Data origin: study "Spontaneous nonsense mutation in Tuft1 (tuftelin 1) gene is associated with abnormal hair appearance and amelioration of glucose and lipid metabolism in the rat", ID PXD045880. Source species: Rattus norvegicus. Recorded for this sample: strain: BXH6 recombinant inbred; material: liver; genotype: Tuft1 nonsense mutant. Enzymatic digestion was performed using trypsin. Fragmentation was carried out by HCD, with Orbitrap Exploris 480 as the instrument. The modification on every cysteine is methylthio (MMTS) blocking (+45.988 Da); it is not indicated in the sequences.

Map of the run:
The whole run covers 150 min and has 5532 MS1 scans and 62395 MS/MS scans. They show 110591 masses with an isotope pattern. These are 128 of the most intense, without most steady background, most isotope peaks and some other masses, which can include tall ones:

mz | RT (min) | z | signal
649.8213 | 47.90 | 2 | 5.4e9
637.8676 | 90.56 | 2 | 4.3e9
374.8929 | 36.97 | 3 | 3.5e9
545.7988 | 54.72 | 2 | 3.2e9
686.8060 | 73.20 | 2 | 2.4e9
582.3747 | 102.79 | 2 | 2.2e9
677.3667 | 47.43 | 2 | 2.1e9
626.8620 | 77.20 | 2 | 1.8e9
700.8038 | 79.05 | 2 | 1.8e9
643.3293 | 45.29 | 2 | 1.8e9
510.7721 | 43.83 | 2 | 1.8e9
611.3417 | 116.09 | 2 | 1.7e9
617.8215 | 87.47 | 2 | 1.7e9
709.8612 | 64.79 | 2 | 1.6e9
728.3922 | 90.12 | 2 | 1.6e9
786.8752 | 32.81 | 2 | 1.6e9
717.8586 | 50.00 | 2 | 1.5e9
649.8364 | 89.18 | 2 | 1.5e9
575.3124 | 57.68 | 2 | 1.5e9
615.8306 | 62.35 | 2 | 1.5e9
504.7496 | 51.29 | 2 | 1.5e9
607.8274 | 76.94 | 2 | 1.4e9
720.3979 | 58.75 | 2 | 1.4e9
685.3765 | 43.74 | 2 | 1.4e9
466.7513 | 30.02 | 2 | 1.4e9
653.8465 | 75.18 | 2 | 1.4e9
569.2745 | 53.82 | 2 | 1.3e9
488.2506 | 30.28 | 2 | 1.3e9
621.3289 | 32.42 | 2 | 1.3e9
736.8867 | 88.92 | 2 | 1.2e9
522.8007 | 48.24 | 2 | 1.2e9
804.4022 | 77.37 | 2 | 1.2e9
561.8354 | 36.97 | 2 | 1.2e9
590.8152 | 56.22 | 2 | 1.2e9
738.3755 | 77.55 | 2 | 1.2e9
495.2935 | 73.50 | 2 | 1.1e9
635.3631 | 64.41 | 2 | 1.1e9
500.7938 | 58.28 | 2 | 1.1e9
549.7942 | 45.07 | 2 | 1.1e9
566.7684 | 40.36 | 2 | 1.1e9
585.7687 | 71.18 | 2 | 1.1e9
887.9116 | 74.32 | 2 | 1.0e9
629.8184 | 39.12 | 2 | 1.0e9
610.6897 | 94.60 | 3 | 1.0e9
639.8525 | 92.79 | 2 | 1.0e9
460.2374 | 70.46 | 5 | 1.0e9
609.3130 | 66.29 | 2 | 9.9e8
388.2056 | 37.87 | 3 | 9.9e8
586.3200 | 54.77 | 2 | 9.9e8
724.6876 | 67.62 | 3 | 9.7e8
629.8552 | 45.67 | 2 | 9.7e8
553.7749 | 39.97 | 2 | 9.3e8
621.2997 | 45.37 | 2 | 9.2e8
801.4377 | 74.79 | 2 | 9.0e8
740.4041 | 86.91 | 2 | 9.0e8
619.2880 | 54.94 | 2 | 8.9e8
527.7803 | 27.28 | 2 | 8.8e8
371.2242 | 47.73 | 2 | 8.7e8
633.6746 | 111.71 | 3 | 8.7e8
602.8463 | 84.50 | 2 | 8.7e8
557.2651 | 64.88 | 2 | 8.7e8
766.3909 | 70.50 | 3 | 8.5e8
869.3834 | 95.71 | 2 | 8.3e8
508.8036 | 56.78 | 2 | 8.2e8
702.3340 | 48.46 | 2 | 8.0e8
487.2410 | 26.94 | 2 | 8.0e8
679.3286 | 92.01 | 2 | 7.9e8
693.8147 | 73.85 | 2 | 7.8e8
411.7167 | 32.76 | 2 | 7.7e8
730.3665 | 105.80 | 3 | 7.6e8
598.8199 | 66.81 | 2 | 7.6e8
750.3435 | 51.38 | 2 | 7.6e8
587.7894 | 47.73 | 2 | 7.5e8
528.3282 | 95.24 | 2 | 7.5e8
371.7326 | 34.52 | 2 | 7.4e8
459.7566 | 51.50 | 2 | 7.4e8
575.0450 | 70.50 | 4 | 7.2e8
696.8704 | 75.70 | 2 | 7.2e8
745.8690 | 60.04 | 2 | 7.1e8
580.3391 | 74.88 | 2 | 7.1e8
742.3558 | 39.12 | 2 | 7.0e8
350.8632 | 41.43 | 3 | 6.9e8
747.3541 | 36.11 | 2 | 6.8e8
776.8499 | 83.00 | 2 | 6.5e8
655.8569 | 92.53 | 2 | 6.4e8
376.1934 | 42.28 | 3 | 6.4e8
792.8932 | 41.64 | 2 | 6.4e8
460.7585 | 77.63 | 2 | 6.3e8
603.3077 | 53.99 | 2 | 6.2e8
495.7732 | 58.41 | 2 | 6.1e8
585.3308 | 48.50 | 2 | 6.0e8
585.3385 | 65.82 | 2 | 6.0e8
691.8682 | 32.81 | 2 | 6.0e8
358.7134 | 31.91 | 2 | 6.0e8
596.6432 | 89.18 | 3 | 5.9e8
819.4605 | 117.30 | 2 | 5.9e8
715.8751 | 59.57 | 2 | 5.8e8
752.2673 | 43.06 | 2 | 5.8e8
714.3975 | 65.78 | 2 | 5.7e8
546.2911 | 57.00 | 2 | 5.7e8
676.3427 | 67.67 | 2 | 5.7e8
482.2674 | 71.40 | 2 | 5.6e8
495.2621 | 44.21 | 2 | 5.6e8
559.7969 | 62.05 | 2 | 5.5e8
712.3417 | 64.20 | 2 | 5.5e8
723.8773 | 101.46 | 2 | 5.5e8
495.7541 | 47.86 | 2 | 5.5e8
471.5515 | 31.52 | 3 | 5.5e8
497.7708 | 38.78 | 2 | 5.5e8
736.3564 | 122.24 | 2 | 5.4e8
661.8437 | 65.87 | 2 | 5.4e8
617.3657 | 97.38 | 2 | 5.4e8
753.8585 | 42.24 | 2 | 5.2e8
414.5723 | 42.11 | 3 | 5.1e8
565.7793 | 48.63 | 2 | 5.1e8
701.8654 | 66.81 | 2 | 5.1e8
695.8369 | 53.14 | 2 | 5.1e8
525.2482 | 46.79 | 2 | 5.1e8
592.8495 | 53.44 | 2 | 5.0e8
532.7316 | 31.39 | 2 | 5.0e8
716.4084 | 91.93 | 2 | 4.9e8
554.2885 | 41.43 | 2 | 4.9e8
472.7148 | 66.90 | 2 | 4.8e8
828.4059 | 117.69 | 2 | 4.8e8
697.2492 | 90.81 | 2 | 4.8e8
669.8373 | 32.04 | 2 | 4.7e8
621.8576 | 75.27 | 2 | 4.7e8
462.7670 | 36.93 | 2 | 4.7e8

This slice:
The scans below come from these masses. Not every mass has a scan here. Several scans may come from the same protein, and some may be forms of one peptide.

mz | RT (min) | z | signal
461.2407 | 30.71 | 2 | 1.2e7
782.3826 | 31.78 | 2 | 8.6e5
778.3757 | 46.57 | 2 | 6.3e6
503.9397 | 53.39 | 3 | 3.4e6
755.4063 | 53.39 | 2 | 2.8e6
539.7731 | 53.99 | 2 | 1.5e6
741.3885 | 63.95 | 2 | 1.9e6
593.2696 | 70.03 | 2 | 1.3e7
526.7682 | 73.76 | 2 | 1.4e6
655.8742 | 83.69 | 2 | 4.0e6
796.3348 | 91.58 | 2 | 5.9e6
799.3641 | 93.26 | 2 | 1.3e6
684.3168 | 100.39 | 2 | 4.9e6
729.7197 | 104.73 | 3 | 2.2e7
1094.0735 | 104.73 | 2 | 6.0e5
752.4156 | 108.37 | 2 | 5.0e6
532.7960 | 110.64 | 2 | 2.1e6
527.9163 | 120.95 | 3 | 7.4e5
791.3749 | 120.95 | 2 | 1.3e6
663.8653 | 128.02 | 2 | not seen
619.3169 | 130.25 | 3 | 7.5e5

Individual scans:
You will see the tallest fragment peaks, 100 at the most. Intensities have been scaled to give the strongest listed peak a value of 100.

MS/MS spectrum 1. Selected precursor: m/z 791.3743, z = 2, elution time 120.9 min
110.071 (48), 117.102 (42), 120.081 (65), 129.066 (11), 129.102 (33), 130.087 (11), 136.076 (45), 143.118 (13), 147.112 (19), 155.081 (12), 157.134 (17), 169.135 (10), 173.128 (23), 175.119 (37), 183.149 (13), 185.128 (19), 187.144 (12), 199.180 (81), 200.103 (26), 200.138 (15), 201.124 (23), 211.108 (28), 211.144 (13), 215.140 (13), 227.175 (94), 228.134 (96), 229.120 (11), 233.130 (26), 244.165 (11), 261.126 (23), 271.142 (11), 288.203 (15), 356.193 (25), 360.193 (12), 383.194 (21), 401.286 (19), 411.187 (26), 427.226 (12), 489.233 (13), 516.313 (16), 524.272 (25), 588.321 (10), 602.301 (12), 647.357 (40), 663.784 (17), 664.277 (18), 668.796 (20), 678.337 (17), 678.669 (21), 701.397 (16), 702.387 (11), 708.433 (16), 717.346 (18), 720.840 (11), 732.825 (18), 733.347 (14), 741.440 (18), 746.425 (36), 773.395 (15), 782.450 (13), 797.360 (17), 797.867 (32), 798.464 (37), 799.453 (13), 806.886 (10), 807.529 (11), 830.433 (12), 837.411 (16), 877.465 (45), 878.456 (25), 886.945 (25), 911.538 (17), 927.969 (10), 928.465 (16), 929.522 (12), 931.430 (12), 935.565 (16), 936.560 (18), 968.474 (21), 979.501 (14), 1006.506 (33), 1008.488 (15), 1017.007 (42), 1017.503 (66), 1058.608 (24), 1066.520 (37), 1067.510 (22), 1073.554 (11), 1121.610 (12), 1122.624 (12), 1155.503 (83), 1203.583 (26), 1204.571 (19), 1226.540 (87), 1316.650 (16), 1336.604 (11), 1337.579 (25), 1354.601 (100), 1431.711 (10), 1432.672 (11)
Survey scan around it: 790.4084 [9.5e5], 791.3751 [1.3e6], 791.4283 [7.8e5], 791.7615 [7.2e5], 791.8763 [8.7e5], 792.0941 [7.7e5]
Proposed peptides:
1. VQQACEMVMDILR 90%
Peak assignments:
1354.60 y11
228.13 b2
1226.54 y10
1155.50 y9
877.47 y7
647.36 y5
175.12 y1
746.43 y6
1006.51 y8
211.11 b2-NH3
356.19 b3
1337.58 y11-NH3
668.80 y11-H2O^2+
401.29 y3
732.83 y12-H2O^2+
516.31 y4
288.20 y2
200.14 a2
427.23 b4

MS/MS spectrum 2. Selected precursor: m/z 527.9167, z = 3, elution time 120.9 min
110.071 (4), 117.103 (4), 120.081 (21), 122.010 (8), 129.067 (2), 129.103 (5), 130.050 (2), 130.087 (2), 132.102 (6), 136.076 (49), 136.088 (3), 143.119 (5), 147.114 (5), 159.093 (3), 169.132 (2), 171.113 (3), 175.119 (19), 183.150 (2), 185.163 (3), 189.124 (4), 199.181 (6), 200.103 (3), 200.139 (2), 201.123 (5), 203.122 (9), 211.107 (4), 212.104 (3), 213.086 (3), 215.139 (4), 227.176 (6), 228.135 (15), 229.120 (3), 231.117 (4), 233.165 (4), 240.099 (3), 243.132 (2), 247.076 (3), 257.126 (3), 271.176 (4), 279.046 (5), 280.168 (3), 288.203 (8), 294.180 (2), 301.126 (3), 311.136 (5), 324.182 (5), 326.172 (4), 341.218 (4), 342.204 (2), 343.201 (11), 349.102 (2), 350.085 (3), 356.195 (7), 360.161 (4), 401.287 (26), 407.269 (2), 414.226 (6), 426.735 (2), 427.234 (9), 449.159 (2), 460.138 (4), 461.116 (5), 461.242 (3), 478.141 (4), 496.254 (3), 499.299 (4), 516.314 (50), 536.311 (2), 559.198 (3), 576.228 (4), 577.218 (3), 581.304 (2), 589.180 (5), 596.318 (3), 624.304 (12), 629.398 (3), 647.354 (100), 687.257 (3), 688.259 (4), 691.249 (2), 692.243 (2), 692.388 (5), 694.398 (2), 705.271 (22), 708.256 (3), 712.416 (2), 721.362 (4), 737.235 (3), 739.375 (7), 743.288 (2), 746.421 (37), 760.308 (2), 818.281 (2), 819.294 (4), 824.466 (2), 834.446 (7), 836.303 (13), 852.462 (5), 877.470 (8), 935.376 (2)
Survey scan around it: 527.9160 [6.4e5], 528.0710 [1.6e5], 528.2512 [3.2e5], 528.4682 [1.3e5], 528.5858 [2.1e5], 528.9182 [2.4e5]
The same neutral mass as scan 1, in a different charge state and at about the same time. Shared peaks include that scan's b4, y1, y2, y3, y4, y5, y6 and y7.
Proposed peptides:
1. VQQACEMVMDILR 99%
Peak assignments:
647.35 y5
516.31 y4
746.42 y6
401.29 y3
705.27 b6
175.12 y1
228.14 b2
836.30 b7
203.12 internal MV-CO
427.23 b4
288.20 y2
877.47 y7
356.20 b3
199.18 internal IL-CO
227.18 internal IL
324.18 y5^2+
201.12 internal DI-CO
279.05 internal CE
360.16 internal EMV
231.12 internal MV
271.18 y2-NH3
478.14 internal QACE
576.23 b5
819.29 b7-NH3
211.11 b2-NH3
200.10 internal QA
247.08 internal MD
350.09 internal ACE
687.26 b6-H2O
229.12 internal DI
257.13 internal QQ
559.20 b5-NH3
200.14 a2
342.20 internal DIL
935.38 b8
349.10 internal QAC

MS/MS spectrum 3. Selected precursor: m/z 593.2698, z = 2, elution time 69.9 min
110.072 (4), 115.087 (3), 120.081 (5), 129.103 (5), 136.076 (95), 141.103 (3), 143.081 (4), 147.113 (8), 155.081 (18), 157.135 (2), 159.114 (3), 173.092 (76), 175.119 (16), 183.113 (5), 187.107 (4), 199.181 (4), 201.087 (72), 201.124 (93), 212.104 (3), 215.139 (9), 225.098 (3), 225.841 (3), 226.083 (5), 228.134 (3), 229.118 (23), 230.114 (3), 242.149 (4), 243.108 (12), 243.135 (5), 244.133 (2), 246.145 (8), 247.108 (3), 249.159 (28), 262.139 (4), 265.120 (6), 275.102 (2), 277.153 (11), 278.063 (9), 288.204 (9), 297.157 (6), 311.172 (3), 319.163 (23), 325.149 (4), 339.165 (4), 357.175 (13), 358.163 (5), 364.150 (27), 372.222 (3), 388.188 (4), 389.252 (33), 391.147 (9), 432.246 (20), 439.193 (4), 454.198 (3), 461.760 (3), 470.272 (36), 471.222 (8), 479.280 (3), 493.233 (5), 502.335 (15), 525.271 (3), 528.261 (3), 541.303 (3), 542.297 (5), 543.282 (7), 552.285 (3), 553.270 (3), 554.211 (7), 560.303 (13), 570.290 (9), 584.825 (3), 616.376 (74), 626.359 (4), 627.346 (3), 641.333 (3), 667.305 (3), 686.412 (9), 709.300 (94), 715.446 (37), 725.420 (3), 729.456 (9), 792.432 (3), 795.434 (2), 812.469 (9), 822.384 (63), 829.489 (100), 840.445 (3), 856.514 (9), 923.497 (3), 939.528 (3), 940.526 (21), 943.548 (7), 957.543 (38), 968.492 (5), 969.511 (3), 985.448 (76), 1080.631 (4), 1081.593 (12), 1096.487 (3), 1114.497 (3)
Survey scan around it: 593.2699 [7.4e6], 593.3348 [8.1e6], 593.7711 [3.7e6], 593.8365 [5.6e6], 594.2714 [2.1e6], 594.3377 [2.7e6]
Proposed peptides:
1. AEYLCQIGDK 99%
Peak assignments:
136.08 imm(Y)
709.30 y6
173.09 a2
985.45 y8
201.09 b2
822.38 y7
249.16 internal YL-CO
364.15 b3
319.16 y3
432.25 y4
560.30 y5
277.15 internal YL
391.15 internal LCQ
278.06 internal CQ
147.11 y1
554.21 internal YLCQ
543.28 y5-NH3
493.23 y8^2+
129.10 y1-H2O
542.30 y5-H2O
242.15 internal QI
262.14 y2
1096.49 y9-H2O
1114.50 y9
244.13 y2-H2O

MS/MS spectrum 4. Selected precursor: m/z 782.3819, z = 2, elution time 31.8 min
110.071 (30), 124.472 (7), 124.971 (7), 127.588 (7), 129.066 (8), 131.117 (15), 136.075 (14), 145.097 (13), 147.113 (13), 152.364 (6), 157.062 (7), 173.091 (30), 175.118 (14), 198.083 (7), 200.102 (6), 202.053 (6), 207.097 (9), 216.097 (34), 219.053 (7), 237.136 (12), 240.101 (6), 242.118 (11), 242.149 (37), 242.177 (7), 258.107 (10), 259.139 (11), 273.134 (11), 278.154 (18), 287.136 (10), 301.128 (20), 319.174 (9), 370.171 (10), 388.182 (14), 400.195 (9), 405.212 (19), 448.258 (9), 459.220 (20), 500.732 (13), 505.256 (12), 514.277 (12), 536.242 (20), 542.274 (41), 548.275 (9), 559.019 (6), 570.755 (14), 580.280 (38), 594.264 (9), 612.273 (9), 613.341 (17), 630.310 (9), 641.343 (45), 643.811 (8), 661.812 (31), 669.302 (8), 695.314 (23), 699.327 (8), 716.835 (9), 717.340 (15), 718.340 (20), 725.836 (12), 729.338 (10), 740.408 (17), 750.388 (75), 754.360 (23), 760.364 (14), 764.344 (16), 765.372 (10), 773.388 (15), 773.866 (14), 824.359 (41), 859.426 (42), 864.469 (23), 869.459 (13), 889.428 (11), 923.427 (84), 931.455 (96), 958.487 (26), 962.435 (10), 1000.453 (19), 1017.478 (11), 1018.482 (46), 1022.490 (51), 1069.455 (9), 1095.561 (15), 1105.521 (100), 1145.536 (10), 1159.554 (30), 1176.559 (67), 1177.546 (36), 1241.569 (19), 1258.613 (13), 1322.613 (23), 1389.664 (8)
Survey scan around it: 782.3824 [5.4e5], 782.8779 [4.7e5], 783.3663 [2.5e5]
Proposed peptides:
1. IQYHVVETGSM[Oxidation]GAR 99%
Peak assignments:
923.43 y9
750.39 precursor-CH4SO^2+
1022.49 y10
641.34 b5
859.43 y9-CH4SO
542.27 b4
824.36 y8
580.28 y11^2+
242.15 b2
661.81 y12^2+
110.07 imm(H)
1159.55 y11
1322.61 y12
695.31 y7
405.21 b3
613.34 a5
740.41 b6
717.34 y13-NH3^2+
773.39 precursor-H2O^2+
1095.56 y11-CH4SO
773.87 precursor-NH3^2+
388.18 b3-NH3
175.12 y1
136.08 imm(Y)
760.36 y8-CH4SO
1258.61 y12-CH4SO
869.46 b7
514.28 a4
725.84 y13^2+
505.26 b9-H2O^2+
400.20 internal YHV
716.84 y13-H2O^2+
594.26 y6
1389.66 b13

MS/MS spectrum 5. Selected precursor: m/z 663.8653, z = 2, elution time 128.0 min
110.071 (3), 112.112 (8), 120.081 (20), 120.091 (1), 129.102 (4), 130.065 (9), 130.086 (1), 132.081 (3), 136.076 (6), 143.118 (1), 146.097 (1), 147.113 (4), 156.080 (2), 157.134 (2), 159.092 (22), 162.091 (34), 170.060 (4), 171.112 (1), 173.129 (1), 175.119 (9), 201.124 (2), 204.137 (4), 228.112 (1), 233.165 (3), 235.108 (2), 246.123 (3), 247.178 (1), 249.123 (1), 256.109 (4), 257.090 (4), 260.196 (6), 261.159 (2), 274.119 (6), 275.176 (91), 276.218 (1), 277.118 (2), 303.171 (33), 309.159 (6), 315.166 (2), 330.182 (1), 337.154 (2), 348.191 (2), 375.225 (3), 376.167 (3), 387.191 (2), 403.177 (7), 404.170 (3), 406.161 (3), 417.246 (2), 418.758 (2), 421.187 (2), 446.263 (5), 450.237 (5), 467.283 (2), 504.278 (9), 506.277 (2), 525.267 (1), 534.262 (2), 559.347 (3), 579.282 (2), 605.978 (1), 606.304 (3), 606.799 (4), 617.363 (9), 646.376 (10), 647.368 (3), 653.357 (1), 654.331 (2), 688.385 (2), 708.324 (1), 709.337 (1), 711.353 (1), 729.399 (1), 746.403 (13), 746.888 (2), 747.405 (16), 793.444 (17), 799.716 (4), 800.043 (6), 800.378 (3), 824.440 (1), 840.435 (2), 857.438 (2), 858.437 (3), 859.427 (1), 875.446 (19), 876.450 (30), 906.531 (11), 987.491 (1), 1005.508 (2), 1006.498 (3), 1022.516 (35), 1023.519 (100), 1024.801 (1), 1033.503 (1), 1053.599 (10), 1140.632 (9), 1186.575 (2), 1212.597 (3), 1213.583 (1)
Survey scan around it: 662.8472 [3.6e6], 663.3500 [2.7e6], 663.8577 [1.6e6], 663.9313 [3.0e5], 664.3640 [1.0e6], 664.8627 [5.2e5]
Proposed peptides:
1. WSFLFSLADLK 90%
Peak assignments:
159.09 imm(W)
120.08 imm(F)
793.44 y7
906.53 y8
1053.60 y9
646.38 y6
1140.63 y10
403.18 b3-H2O
274.12 b2
260.20 y2
446.26 y4
256.11 b2-H2O
147.11 y1
129.10 y1-H2O
246.12 a2
375.23 y3
559.35 y5
421.19 b3
348.19 internal SFL
387.19 internal SLAD
130.09 y1-NH3
330.18 internal SFL-H2O

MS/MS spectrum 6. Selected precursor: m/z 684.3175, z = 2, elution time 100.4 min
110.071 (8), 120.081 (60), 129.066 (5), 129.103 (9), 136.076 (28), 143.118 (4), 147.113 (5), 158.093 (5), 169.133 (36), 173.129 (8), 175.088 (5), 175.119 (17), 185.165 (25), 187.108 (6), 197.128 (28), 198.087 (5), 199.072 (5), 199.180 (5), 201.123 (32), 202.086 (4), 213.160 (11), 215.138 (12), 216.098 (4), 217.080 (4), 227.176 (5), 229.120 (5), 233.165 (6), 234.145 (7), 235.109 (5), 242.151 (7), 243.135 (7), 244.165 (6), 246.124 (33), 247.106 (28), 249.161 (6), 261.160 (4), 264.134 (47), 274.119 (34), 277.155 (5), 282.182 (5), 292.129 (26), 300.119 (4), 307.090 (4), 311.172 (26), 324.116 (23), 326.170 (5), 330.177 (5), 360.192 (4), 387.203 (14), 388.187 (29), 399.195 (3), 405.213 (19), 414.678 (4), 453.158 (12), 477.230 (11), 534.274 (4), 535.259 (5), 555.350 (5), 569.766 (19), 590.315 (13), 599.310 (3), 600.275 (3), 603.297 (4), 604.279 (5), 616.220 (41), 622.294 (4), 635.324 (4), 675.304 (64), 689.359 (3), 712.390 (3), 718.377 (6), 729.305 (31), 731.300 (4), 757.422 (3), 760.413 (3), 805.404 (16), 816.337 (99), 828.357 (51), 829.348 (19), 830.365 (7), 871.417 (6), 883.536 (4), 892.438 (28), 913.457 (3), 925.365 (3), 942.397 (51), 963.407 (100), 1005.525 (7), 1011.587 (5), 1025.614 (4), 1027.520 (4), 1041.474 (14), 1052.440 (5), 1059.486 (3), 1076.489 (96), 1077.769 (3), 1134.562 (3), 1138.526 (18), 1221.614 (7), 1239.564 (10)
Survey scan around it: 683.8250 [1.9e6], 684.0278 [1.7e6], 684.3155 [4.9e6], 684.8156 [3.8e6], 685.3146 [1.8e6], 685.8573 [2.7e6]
Proposed peptides:
1. QYLFSLYECR 90%
Peak assignments:
963.41 y7
816.34 y6
1076.49 y8
675.30 precursor-H2O^2+
120.08 imm(F)
264.13 a2
616.22 y4
274.12 b2-H2O
201.12 internal SL
729.31 y5
388.19 b3-NH3
136.08 imm(Y)
292.13 b2
324.12 y2
405.21 b3
175.12 y1
387.20 b3-H2O
453.16 y3
1239.56 y9
173.13 internal SL-CO
233.17 internal LF-CO
249.16 internal YL-CO
235.11 internal FS
277.16 internal YL
535.26 b4-NH3
158.09 y1-NH3
534.27 b4-H2O
261.16 internal LF
307.09 y2-NH3

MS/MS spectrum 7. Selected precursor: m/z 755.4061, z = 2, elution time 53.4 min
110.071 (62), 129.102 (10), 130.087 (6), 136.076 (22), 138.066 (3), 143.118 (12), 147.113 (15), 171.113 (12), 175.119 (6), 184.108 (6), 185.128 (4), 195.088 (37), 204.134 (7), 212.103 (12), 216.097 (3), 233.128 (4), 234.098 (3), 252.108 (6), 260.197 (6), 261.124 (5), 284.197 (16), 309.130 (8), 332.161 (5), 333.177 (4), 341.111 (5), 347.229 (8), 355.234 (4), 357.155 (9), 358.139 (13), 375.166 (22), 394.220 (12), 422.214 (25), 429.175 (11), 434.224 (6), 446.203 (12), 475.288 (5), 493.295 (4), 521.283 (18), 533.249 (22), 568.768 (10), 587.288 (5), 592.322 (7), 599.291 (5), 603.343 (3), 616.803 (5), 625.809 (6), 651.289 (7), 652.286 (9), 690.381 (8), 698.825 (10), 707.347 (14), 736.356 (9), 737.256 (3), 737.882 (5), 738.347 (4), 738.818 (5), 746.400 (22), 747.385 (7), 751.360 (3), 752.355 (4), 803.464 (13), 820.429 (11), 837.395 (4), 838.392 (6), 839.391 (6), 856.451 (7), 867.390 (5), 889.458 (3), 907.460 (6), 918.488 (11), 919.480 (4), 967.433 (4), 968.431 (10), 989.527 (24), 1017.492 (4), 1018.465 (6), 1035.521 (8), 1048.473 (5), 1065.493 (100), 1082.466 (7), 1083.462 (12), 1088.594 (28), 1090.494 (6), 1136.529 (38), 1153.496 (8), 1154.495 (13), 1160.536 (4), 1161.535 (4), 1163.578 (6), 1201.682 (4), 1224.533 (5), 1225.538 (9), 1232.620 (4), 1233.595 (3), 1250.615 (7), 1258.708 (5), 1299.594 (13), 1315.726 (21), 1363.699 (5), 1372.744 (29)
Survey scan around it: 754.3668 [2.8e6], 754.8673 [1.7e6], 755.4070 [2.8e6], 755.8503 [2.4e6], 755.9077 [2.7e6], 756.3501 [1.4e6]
Proposed peptides:
1. HGGGIVADLSQQSLK 99%
Peak assignments:
110.07 imm(H)
195.09 b2
1372.74 y14
1088.59 y10
422.21 b5
989.53 y9
746.40 precursor-H2O^2+
1315.73 y13
521.28 b6
284.20 internal IVA
147.11 y1
707.35 b8
803.46 y7
171.11 internal GI
394.22 a5
143.12 internal GI-CO
918.49 y8
820.43 b9
129.10 y1-H2O
309.13 b4
690.38 y6
347.23 y3
1035.52 b11
592.32 b7
1250.62 b13
260.20 y2
907.46 b10
130.09 y1-NH3
625.81 b13^2+
252.11 b3
1163.58 b12
475.29 y4
1258.71 y12
1363.70 b14
616.80 b13-H2O^2+
1201.68 y11
216.10 internal SQ
234.10 b3-H2O
889.46 b10-H2O
603.34 y5
1233.60 b13-NH3
Likely also present: NPYAPTMHFNYR (2+), giving y1 175.12, b2 212.10, b3 375.17, b4 446.20, y4 599.29, y5 736.36, y6 867.39, y8 1065.49, y9 1136.53, y10 1299.59

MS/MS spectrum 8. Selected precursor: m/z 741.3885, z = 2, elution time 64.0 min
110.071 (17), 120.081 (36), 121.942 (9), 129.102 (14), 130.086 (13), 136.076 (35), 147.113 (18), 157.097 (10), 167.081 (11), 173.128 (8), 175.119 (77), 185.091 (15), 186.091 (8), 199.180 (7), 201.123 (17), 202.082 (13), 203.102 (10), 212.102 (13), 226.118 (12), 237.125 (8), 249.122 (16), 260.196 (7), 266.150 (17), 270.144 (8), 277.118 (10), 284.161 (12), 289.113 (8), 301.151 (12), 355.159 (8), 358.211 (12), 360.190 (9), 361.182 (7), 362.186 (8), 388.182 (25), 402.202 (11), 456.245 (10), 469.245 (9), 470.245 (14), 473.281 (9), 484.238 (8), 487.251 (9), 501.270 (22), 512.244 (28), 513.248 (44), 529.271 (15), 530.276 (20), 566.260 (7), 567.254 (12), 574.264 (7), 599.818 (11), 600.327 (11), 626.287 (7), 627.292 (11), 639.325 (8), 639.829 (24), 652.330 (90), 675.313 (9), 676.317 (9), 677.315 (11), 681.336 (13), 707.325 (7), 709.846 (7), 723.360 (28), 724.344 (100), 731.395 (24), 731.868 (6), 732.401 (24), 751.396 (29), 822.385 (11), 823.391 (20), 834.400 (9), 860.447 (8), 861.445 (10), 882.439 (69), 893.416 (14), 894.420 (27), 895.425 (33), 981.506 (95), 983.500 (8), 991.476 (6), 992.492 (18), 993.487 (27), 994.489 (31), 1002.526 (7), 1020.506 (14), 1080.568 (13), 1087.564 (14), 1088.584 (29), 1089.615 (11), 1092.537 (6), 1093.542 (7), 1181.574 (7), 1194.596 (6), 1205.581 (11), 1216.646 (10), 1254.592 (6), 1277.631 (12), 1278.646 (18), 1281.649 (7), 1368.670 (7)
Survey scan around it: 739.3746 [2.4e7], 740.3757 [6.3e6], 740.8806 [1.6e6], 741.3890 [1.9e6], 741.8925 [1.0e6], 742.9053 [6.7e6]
Proposed peptides:
1. ISSNVVMVPSAYSK 99%
Peak assignments:
981.51 y9
652.33 y6
882.44 y8
136.08 imm(Y)
751.40 y7
388.18 internal SSNV
501.27 b5
147.11 y1
201.12 b2
266.15 internal VPS-H2O
129.10 y1-H2O
1080.57 y10
130.09 y1-NH3
284.16 internal VPS
301.15 internal SNV
600.33 b6
402.20 b4
270.14 b3-H2O
289.11 internal SSN
173.13 a2
484.24 b5-NH3
1281.65 y12
1368.67 y13

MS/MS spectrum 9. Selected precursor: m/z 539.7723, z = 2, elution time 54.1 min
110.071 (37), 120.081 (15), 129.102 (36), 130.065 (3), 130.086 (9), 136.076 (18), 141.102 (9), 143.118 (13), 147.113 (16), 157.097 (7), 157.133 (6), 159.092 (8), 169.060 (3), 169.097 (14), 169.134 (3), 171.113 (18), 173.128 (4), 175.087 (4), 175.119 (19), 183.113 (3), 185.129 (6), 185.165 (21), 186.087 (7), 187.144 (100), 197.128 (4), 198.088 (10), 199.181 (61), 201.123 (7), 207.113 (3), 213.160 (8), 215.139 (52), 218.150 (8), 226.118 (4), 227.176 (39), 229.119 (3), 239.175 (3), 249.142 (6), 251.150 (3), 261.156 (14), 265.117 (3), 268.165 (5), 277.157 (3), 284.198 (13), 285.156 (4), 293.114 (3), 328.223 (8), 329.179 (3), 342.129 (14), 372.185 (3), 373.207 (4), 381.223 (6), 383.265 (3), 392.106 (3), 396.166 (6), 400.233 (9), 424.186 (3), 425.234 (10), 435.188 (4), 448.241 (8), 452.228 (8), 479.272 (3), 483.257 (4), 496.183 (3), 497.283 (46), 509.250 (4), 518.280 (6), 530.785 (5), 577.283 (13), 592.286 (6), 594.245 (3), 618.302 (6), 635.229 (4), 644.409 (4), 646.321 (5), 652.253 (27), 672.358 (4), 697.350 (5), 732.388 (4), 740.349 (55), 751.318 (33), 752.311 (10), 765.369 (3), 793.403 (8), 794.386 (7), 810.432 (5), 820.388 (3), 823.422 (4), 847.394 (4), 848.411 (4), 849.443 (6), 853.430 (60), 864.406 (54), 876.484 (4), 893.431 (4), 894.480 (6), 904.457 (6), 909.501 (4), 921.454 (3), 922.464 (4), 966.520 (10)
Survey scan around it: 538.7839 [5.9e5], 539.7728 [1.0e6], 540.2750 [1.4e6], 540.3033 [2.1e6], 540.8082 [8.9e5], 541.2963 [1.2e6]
Proposed peptides:
1. TLLVNCQNK 95%
Peak assignments:
187.14 a2
864.41 y7
215.14 b2
129.10 y1-H2O
751.32 y6
652.25 y5
147.11 y1
261.16 y2
130.09 y1-NH3
328.22 b3
635.23 y5-NH3
197.13 b2-H2O
392.11 internal NCQ
372.19 y3-NH3
Likely also present: LLIYETEAK (2+), giving y2 218.15, b2 227.18, y4 448.24, y5 577.28, y6 740.35, y7 853.43, y8 966.52

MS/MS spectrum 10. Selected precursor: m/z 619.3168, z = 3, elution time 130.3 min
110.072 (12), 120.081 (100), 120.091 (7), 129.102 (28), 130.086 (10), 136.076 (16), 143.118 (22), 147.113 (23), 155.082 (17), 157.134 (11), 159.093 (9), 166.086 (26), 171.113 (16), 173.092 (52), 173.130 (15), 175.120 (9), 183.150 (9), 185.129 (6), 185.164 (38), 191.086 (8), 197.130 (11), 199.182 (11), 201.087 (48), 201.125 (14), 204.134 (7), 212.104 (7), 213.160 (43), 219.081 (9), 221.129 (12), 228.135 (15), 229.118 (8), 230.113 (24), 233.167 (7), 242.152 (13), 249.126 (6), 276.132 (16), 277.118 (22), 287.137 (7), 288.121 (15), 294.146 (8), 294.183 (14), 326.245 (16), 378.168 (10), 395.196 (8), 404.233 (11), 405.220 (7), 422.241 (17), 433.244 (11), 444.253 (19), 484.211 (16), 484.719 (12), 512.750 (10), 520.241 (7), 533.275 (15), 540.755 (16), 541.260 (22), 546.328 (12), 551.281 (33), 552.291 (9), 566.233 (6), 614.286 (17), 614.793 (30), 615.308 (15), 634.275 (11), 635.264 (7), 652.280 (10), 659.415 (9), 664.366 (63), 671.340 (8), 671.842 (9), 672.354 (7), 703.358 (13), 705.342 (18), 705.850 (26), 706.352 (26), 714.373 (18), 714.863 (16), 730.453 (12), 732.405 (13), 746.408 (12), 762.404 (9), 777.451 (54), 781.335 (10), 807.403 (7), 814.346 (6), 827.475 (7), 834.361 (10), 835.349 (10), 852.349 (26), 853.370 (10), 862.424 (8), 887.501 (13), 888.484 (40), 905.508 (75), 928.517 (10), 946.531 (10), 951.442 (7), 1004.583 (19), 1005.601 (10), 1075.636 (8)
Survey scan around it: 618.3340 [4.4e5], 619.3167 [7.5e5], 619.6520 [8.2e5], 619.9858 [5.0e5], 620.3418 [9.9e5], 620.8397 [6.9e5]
Proposed peptides:
1. AESMFTNAVQILEQFK 99%
Peak assignments:
120.08 imm(F)
905.51 y7
664.37 y5
777.45 y6
173.09 a2
201.09 b2
888.48 y7-NH3
551.28 y4
129.10 y1-H2O
852.35 b8
147.11 y1
1004.58 y8
444.25 y7-H2O^2+
422.24 y3
533.28 y4-H2O
288.12 b3
294.18 y2
887.50 y7-H2O
404.23 y3-H2O
834.36 b8-H2O
130.09 y1-NH3
405.22 y3-NH3
951.44 b9
287.14 internal TNA
566.23 b5

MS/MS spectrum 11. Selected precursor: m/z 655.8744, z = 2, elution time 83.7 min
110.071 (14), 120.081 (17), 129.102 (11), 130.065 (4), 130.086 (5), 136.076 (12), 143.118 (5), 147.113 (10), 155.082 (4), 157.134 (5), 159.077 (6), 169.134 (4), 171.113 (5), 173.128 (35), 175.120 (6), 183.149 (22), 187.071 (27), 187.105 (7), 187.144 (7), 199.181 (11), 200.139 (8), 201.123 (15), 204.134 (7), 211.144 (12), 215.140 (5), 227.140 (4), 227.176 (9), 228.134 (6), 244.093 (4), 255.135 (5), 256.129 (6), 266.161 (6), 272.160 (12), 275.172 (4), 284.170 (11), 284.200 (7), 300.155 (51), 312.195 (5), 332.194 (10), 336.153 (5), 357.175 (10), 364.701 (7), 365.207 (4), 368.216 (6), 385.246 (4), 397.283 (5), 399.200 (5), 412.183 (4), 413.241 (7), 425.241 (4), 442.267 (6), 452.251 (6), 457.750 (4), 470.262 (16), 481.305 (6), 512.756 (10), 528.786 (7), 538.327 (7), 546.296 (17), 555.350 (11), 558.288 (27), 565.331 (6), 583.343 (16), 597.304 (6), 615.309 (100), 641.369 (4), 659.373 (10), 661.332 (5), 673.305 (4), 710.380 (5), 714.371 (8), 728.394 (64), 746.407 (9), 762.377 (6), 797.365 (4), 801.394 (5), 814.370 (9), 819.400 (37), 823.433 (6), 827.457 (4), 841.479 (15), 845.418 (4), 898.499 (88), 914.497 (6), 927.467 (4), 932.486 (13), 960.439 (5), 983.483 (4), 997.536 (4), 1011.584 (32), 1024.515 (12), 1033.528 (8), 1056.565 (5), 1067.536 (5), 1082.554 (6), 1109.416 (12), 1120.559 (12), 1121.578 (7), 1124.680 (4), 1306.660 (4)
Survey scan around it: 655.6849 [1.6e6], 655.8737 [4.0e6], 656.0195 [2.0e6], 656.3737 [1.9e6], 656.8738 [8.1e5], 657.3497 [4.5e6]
Proposed peptides:
1. GEILGLLGPEGAGK 99%
Peak assignments:
615.31 y7
898.50 y10
728.39 y8
300.16 b3
1011.58 y11
187.07 b2
558.29 y6
470.26 b5
583.34 b6
841.48 y9
272.16 a3
129.10 y1-H2O
555.35 a6
199.18 internal IL-CO
147.11 y1
332.19 y4
227.18 internal IL
204.13 y2
284.20 internal ILG
413.24 b4
187.11 y2-NH3
364.70 y8^2+
452.25 b5-H2O
442.27 a5
565.33 b6-H2O
159.08 a2
597.30 y7-H2O
130.09 y1-NH3
171.11 internal LG
397.28 internal ILGL
143.12 internal LG-CO
710.38 y8-H2O
385.25 a4
412.18 internal PEGAG
155.08 internal GP
275.17 y3

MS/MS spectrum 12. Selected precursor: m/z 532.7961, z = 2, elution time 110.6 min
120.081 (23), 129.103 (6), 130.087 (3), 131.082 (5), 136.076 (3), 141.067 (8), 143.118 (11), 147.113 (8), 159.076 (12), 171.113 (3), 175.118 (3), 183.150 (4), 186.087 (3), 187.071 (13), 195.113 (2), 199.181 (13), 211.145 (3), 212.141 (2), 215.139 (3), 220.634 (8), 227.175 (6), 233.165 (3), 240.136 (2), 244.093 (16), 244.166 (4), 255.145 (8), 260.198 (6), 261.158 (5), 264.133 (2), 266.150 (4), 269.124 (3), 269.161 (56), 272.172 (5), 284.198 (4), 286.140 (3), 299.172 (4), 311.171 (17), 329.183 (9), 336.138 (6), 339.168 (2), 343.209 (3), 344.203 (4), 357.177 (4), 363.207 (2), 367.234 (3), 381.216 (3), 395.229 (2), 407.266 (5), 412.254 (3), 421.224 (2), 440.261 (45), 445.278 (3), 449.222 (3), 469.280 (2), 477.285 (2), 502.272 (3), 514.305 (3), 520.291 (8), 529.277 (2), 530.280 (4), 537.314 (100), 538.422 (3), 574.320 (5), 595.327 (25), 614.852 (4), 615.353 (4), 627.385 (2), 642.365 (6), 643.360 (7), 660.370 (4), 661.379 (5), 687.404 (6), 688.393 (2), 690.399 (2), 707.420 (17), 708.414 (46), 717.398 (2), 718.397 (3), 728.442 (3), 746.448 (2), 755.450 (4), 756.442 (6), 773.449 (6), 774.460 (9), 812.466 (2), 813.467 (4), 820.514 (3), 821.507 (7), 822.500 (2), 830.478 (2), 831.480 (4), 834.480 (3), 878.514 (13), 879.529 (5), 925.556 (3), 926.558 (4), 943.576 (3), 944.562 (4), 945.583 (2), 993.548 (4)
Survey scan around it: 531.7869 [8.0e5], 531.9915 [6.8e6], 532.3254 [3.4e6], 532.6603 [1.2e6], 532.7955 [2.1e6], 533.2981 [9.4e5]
Proposed peptides:
1. ADGLLGMFLK 99%
Peak assignments:
708.41 y6
595.33 y5
120.08 imm(F)
244.09 b3
878.51 y8
187.07 b2
159.08 a2
329.18 a4
147.11 y1
821.51 y7
336.14 internal GMF
129.10 y1-H2O
260.20 y2
407.27 y3
993.55 y9
357.18 b4
449.22 internal LGMF
130.09 y1-NH3
286.14 internal DGL
339.17 b4-H2O
Likely also present: LLGQFTLIGIPPAPR (3+), giving y1 175.12, b2 227.18, y2 272.17, b3 284.20, y3 343.21, b4 412.25, y4 440.26, y5 537.31, b6 660.37, y7 707.42

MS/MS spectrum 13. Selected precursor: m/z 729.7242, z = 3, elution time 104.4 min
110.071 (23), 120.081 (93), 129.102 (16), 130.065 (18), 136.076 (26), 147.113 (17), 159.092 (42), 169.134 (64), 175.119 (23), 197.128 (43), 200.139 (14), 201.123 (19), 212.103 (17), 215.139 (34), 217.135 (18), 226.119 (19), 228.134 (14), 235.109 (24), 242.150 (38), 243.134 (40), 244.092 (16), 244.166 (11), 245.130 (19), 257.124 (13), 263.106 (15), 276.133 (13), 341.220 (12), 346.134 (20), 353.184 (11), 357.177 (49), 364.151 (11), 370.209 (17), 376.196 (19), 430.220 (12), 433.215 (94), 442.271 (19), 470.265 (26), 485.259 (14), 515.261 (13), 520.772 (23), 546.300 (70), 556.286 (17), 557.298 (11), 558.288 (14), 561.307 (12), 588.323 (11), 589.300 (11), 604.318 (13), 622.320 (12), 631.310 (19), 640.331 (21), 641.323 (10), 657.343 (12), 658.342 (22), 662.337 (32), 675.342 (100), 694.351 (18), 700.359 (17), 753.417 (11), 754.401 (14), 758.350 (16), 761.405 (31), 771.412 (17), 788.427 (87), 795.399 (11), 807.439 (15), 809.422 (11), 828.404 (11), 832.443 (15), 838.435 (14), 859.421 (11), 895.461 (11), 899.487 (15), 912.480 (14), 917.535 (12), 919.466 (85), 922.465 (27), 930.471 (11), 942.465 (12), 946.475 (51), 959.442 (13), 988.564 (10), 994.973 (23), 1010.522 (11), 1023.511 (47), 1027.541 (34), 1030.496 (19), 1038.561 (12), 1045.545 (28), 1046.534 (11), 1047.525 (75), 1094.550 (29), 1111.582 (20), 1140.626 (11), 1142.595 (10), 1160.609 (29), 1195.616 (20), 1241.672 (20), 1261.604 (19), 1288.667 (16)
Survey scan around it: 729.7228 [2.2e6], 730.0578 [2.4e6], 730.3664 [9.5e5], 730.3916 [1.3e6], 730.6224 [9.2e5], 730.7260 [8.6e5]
Proposed peptides:
1. IENISTLQQLQMLELGSNR 99%
Peak assignments:
675.34 y6
433.22 y4
788.43 y7
919.47 y8
1047.53 y9
546.30 y5
357.18 b3
243.13 b2
242.15 internal LQ
1027.54 b9
215.14 a2
1160.61 y10
470.27 b4
175.12 y1
658.34 b6
640.33 b6-H2O
376.20 y3
245.13 internal ML
1030.50 y9-NH3
201.12 internal IS
217.14 internal ML-CO
370.21 internal LQQ
700.36 y12-NH3^2+
1288.67 y11
244.09 internal EN
899.49 b8
200.14 internal NI-CO
754.40 b7-NH3
228.13 internal NI
515.26 y9-H2O^2+
257.12 internal QQ
1010.52 b9-NH3
753.42 b7-H2O
557.30 b5
1140.63 b10
1142.60 y10-H2O

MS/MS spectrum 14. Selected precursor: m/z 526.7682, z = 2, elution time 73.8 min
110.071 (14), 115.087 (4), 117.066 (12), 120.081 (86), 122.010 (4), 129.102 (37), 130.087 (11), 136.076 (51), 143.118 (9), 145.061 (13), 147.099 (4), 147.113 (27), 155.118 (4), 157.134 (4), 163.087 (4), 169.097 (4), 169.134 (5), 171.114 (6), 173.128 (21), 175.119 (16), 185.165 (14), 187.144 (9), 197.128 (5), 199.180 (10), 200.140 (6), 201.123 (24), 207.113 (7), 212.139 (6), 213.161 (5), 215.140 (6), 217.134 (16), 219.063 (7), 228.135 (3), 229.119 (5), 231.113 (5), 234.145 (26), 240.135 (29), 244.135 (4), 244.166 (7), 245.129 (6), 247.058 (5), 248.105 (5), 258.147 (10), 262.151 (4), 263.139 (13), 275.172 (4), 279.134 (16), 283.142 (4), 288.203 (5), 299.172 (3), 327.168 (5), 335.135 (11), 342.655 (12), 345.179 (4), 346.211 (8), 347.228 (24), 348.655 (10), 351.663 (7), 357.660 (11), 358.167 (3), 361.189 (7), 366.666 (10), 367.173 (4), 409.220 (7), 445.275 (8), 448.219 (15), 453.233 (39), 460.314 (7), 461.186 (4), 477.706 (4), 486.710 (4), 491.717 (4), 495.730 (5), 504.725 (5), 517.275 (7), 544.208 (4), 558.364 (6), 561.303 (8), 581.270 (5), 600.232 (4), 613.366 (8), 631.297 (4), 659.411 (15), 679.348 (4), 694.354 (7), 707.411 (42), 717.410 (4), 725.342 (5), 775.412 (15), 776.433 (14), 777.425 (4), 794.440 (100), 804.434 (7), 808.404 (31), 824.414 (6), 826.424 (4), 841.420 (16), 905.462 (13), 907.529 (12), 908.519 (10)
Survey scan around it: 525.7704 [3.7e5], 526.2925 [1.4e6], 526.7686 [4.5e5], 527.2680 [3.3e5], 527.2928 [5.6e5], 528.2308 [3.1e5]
Proposed peptides:
1. FPCTLVAQK 99%
Peak assignments:
120.08 imm(F)
453.23 y8^2+
129.10 y1-H2O
808.40 y7
147.11 y1
217.13 a2
659.41 y6
905.46 y8
130.09 y1-NH3
258.15 y2-NH3
445.28 y4
346.21 y3
245.13 b2
558.36 y5
461.19 internal PCTL
631.30 internal PCTLVA
275.17 y2
299.17 internal VAQ

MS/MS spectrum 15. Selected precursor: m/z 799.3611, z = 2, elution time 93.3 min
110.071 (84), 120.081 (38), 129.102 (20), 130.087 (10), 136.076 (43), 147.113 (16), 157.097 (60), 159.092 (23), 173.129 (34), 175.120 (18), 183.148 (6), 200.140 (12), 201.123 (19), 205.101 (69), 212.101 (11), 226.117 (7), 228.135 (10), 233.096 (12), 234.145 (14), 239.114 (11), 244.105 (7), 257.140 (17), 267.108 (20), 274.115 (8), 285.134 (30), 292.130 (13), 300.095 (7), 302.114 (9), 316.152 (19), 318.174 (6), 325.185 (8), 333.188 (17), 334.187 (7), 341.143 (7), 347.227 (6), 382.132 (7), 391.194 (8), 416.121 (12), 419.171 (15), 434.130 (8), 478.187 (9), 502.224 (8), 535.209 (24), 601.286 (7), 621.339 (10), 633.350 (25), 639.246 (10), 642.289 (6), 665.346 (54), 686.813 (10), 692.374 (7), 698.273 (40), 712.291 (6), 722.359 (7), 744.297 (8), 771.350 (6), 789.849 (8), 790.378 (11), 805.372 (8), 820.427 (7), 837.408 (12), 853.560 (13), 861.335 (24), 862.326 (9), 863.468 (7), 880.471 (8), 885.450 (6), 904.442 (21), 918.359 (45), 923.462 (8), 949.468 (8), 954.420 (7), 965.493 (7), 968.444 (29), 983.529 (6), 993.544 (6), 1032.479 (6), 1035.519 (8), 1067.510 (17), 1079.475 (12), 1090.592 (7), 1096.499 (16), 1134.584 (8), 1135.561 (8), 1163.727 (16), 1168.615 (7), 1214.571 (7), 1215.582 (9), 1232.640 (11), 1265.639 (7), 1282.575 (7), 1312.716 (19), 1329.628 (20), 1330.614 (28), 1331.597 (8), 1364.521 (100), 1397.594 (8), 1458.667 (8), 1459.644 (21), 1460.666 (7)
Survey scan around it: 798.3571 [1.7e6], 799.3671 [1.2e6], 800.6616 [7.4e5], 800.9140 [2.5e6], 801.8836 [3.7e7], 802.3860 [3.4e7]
Proposed peptides:
1. SLDWQMDM[Oxidation]DLLSK 90%
Peak assignments:
173.13 a2
968.44 y8
159.09 imm(W)
904.44 y8-CH4SO
129.10 y1-H2O
201.12 b2
316.15 b3
147.11 y1
1096.50 y9
234.15 y2
837.41 y7
1079.48 y9-NH3
130.09 y1-NH3
744.30 b6-NH3
502.22 b4
1397.59 y11
1282.58 y10
347.23 y3

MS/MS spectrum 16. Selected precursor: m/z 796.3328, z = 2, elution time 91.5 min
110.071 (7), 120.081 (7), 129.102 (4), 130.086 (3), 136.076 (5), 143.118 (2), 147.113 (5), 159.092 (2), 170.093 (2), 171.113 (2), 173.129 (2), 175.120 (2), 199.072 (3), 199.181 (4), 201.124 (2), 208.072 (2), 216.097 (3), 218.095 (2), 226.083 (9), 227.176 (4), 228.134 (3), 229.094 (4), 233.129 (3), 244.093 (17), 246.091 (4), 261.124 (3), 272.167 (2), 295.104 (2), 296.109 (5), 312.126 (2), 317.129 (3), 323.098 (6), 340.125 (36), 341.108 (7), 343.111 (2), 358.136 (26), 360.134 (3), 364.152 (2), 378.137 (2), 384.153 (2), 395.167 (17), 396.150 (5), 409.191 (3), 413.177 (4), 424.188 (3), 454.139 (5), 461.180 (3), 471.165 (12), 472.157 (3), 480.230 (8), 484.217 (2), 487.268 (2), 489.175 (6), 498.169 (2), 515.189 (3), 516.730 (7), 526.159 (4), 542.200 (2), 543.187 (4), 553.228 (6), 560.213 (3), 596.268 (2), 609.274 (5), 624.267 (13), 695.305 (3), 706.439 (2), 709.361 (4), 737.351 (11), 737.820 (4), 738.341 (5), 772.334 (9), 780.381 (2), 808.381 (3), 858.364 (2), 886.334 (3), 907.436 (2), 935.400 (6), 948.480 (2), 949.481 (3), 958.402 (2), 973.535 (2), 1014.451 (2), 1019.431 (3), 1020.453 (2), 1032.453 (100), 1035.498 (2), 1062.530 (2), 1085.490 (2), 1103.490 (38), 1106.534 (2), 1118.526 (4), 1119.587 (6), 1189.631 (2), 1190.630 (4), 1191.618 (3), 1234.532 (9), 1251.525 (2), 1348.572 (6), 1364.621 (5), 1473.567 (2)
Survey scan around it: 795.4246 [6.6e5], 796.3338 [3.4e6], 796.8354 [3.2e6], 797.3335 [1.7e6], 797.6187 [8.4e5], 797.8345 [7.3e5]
Proposed peptides:
1. ENNMAPYYEALCK 99%
Peak assignments:
1032.45 y8
1103.49 y9
340.13 b3-H2O
358.14 b3
244.09 b2
624.27 internal PYYEA
471.17 b4-H2O
737.35 internal PYYEAL
772.33 y6
1234.53 y10
226.08 b2-H2O
480.23 y4
341.11 b3-NH3
516.73 y8^2+
553.23 internal PYYE
489.18 b4
935.40 y7
1348.57 y11
147.11 y1
136.08 imm(Y)
609.27 y5
296.11 y2
246.09 internal NM
543.19 b5-NH3
129.10 y1-H2O
229.09 internal NN
560.21 b5
261.12 internal PY
409.19 y3
424.19 internal PYY
461.18 a4
130.09 y1-NH3
216.10 a2
360.13 internal NNM
233.13 internal PY-CO
317.13 internal NMA
542.20 b5-H2O
218.10 internal NM-CO
364.15 internal YEA

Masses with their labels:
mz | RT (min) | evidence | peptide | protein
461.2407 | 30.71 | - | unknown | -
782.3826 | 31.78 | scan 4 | IQYHVVETGSM[Oxidation]GAR | Tm9sf2
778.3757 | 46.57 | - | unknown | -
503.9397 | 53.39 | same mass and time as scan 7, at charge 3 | HGGGIVADLSQQSLK | Ppp1r7
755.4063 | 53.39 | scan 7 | HGGGIVADLSQQSLK | Ppp1r7
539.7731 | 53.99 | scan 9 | TLLVNCQNK | Tbc1d15
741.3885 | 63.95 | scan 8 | ISSNVVMVPSAYSK | Man2b1
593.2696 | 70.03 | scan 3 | AEYLCQIGDK | Psmd6
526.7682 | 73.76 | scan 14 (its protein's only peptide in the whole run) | FPCTLVAQK | Itpa (rests on one peptide)
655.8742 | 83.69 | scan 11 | GEILGLLGPEGAGK | Abca6
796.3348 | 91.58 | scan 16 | ENNMAPYYEALCK | Psmd6
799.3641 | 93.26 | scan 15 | SLDWQMDM[Oxidation]DLLSK | Psmd6
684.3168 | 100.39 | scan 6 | QYLFSLYECR | Psmd6
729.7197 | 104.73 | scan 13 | IENISTLQQLQMLELGSNR | Ppp1r7
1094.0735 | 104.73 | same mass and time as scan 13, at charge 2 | IENISTLQQLQMLELGSNR | Ppp1r7
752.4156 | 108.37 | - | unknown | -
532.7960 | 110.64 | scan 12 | ADGLLGMFLK | Emc1
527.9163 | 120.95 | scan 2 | VQQACEMVMDILR | Khsrp
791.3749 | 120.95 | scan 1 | VQQACEMVMDILR | Khsrp
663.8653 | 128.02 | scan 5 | WSFLFSLADLK | Tbc1d15
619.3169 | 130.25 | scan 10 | AESMFTNAVQILEQFK | Pign

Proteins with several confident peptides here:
- Scans 3, 6, 15 and 16: 4 peptides of 26S proteasome non-ATPase regulatory subunit 6 (Psmd6, Q6PCT9). These scans cover residues 47-72, 108-117 and 258-267 of its 389 residues.
- Scans 5 and 9: 2 peptides of TBC1 domain family, member 15 (Tbc1d15, F7EZ89). These scans cover residues 126-136 and 192-200 of its 688 residues.
- Scans 7 and 13: 2 peptides of Protein phosphatase 1 regulatory subunit 7 (Ppp1r7, Q5HZV9). These scans cover residues 35-49 and 179-197 of its 360 residues.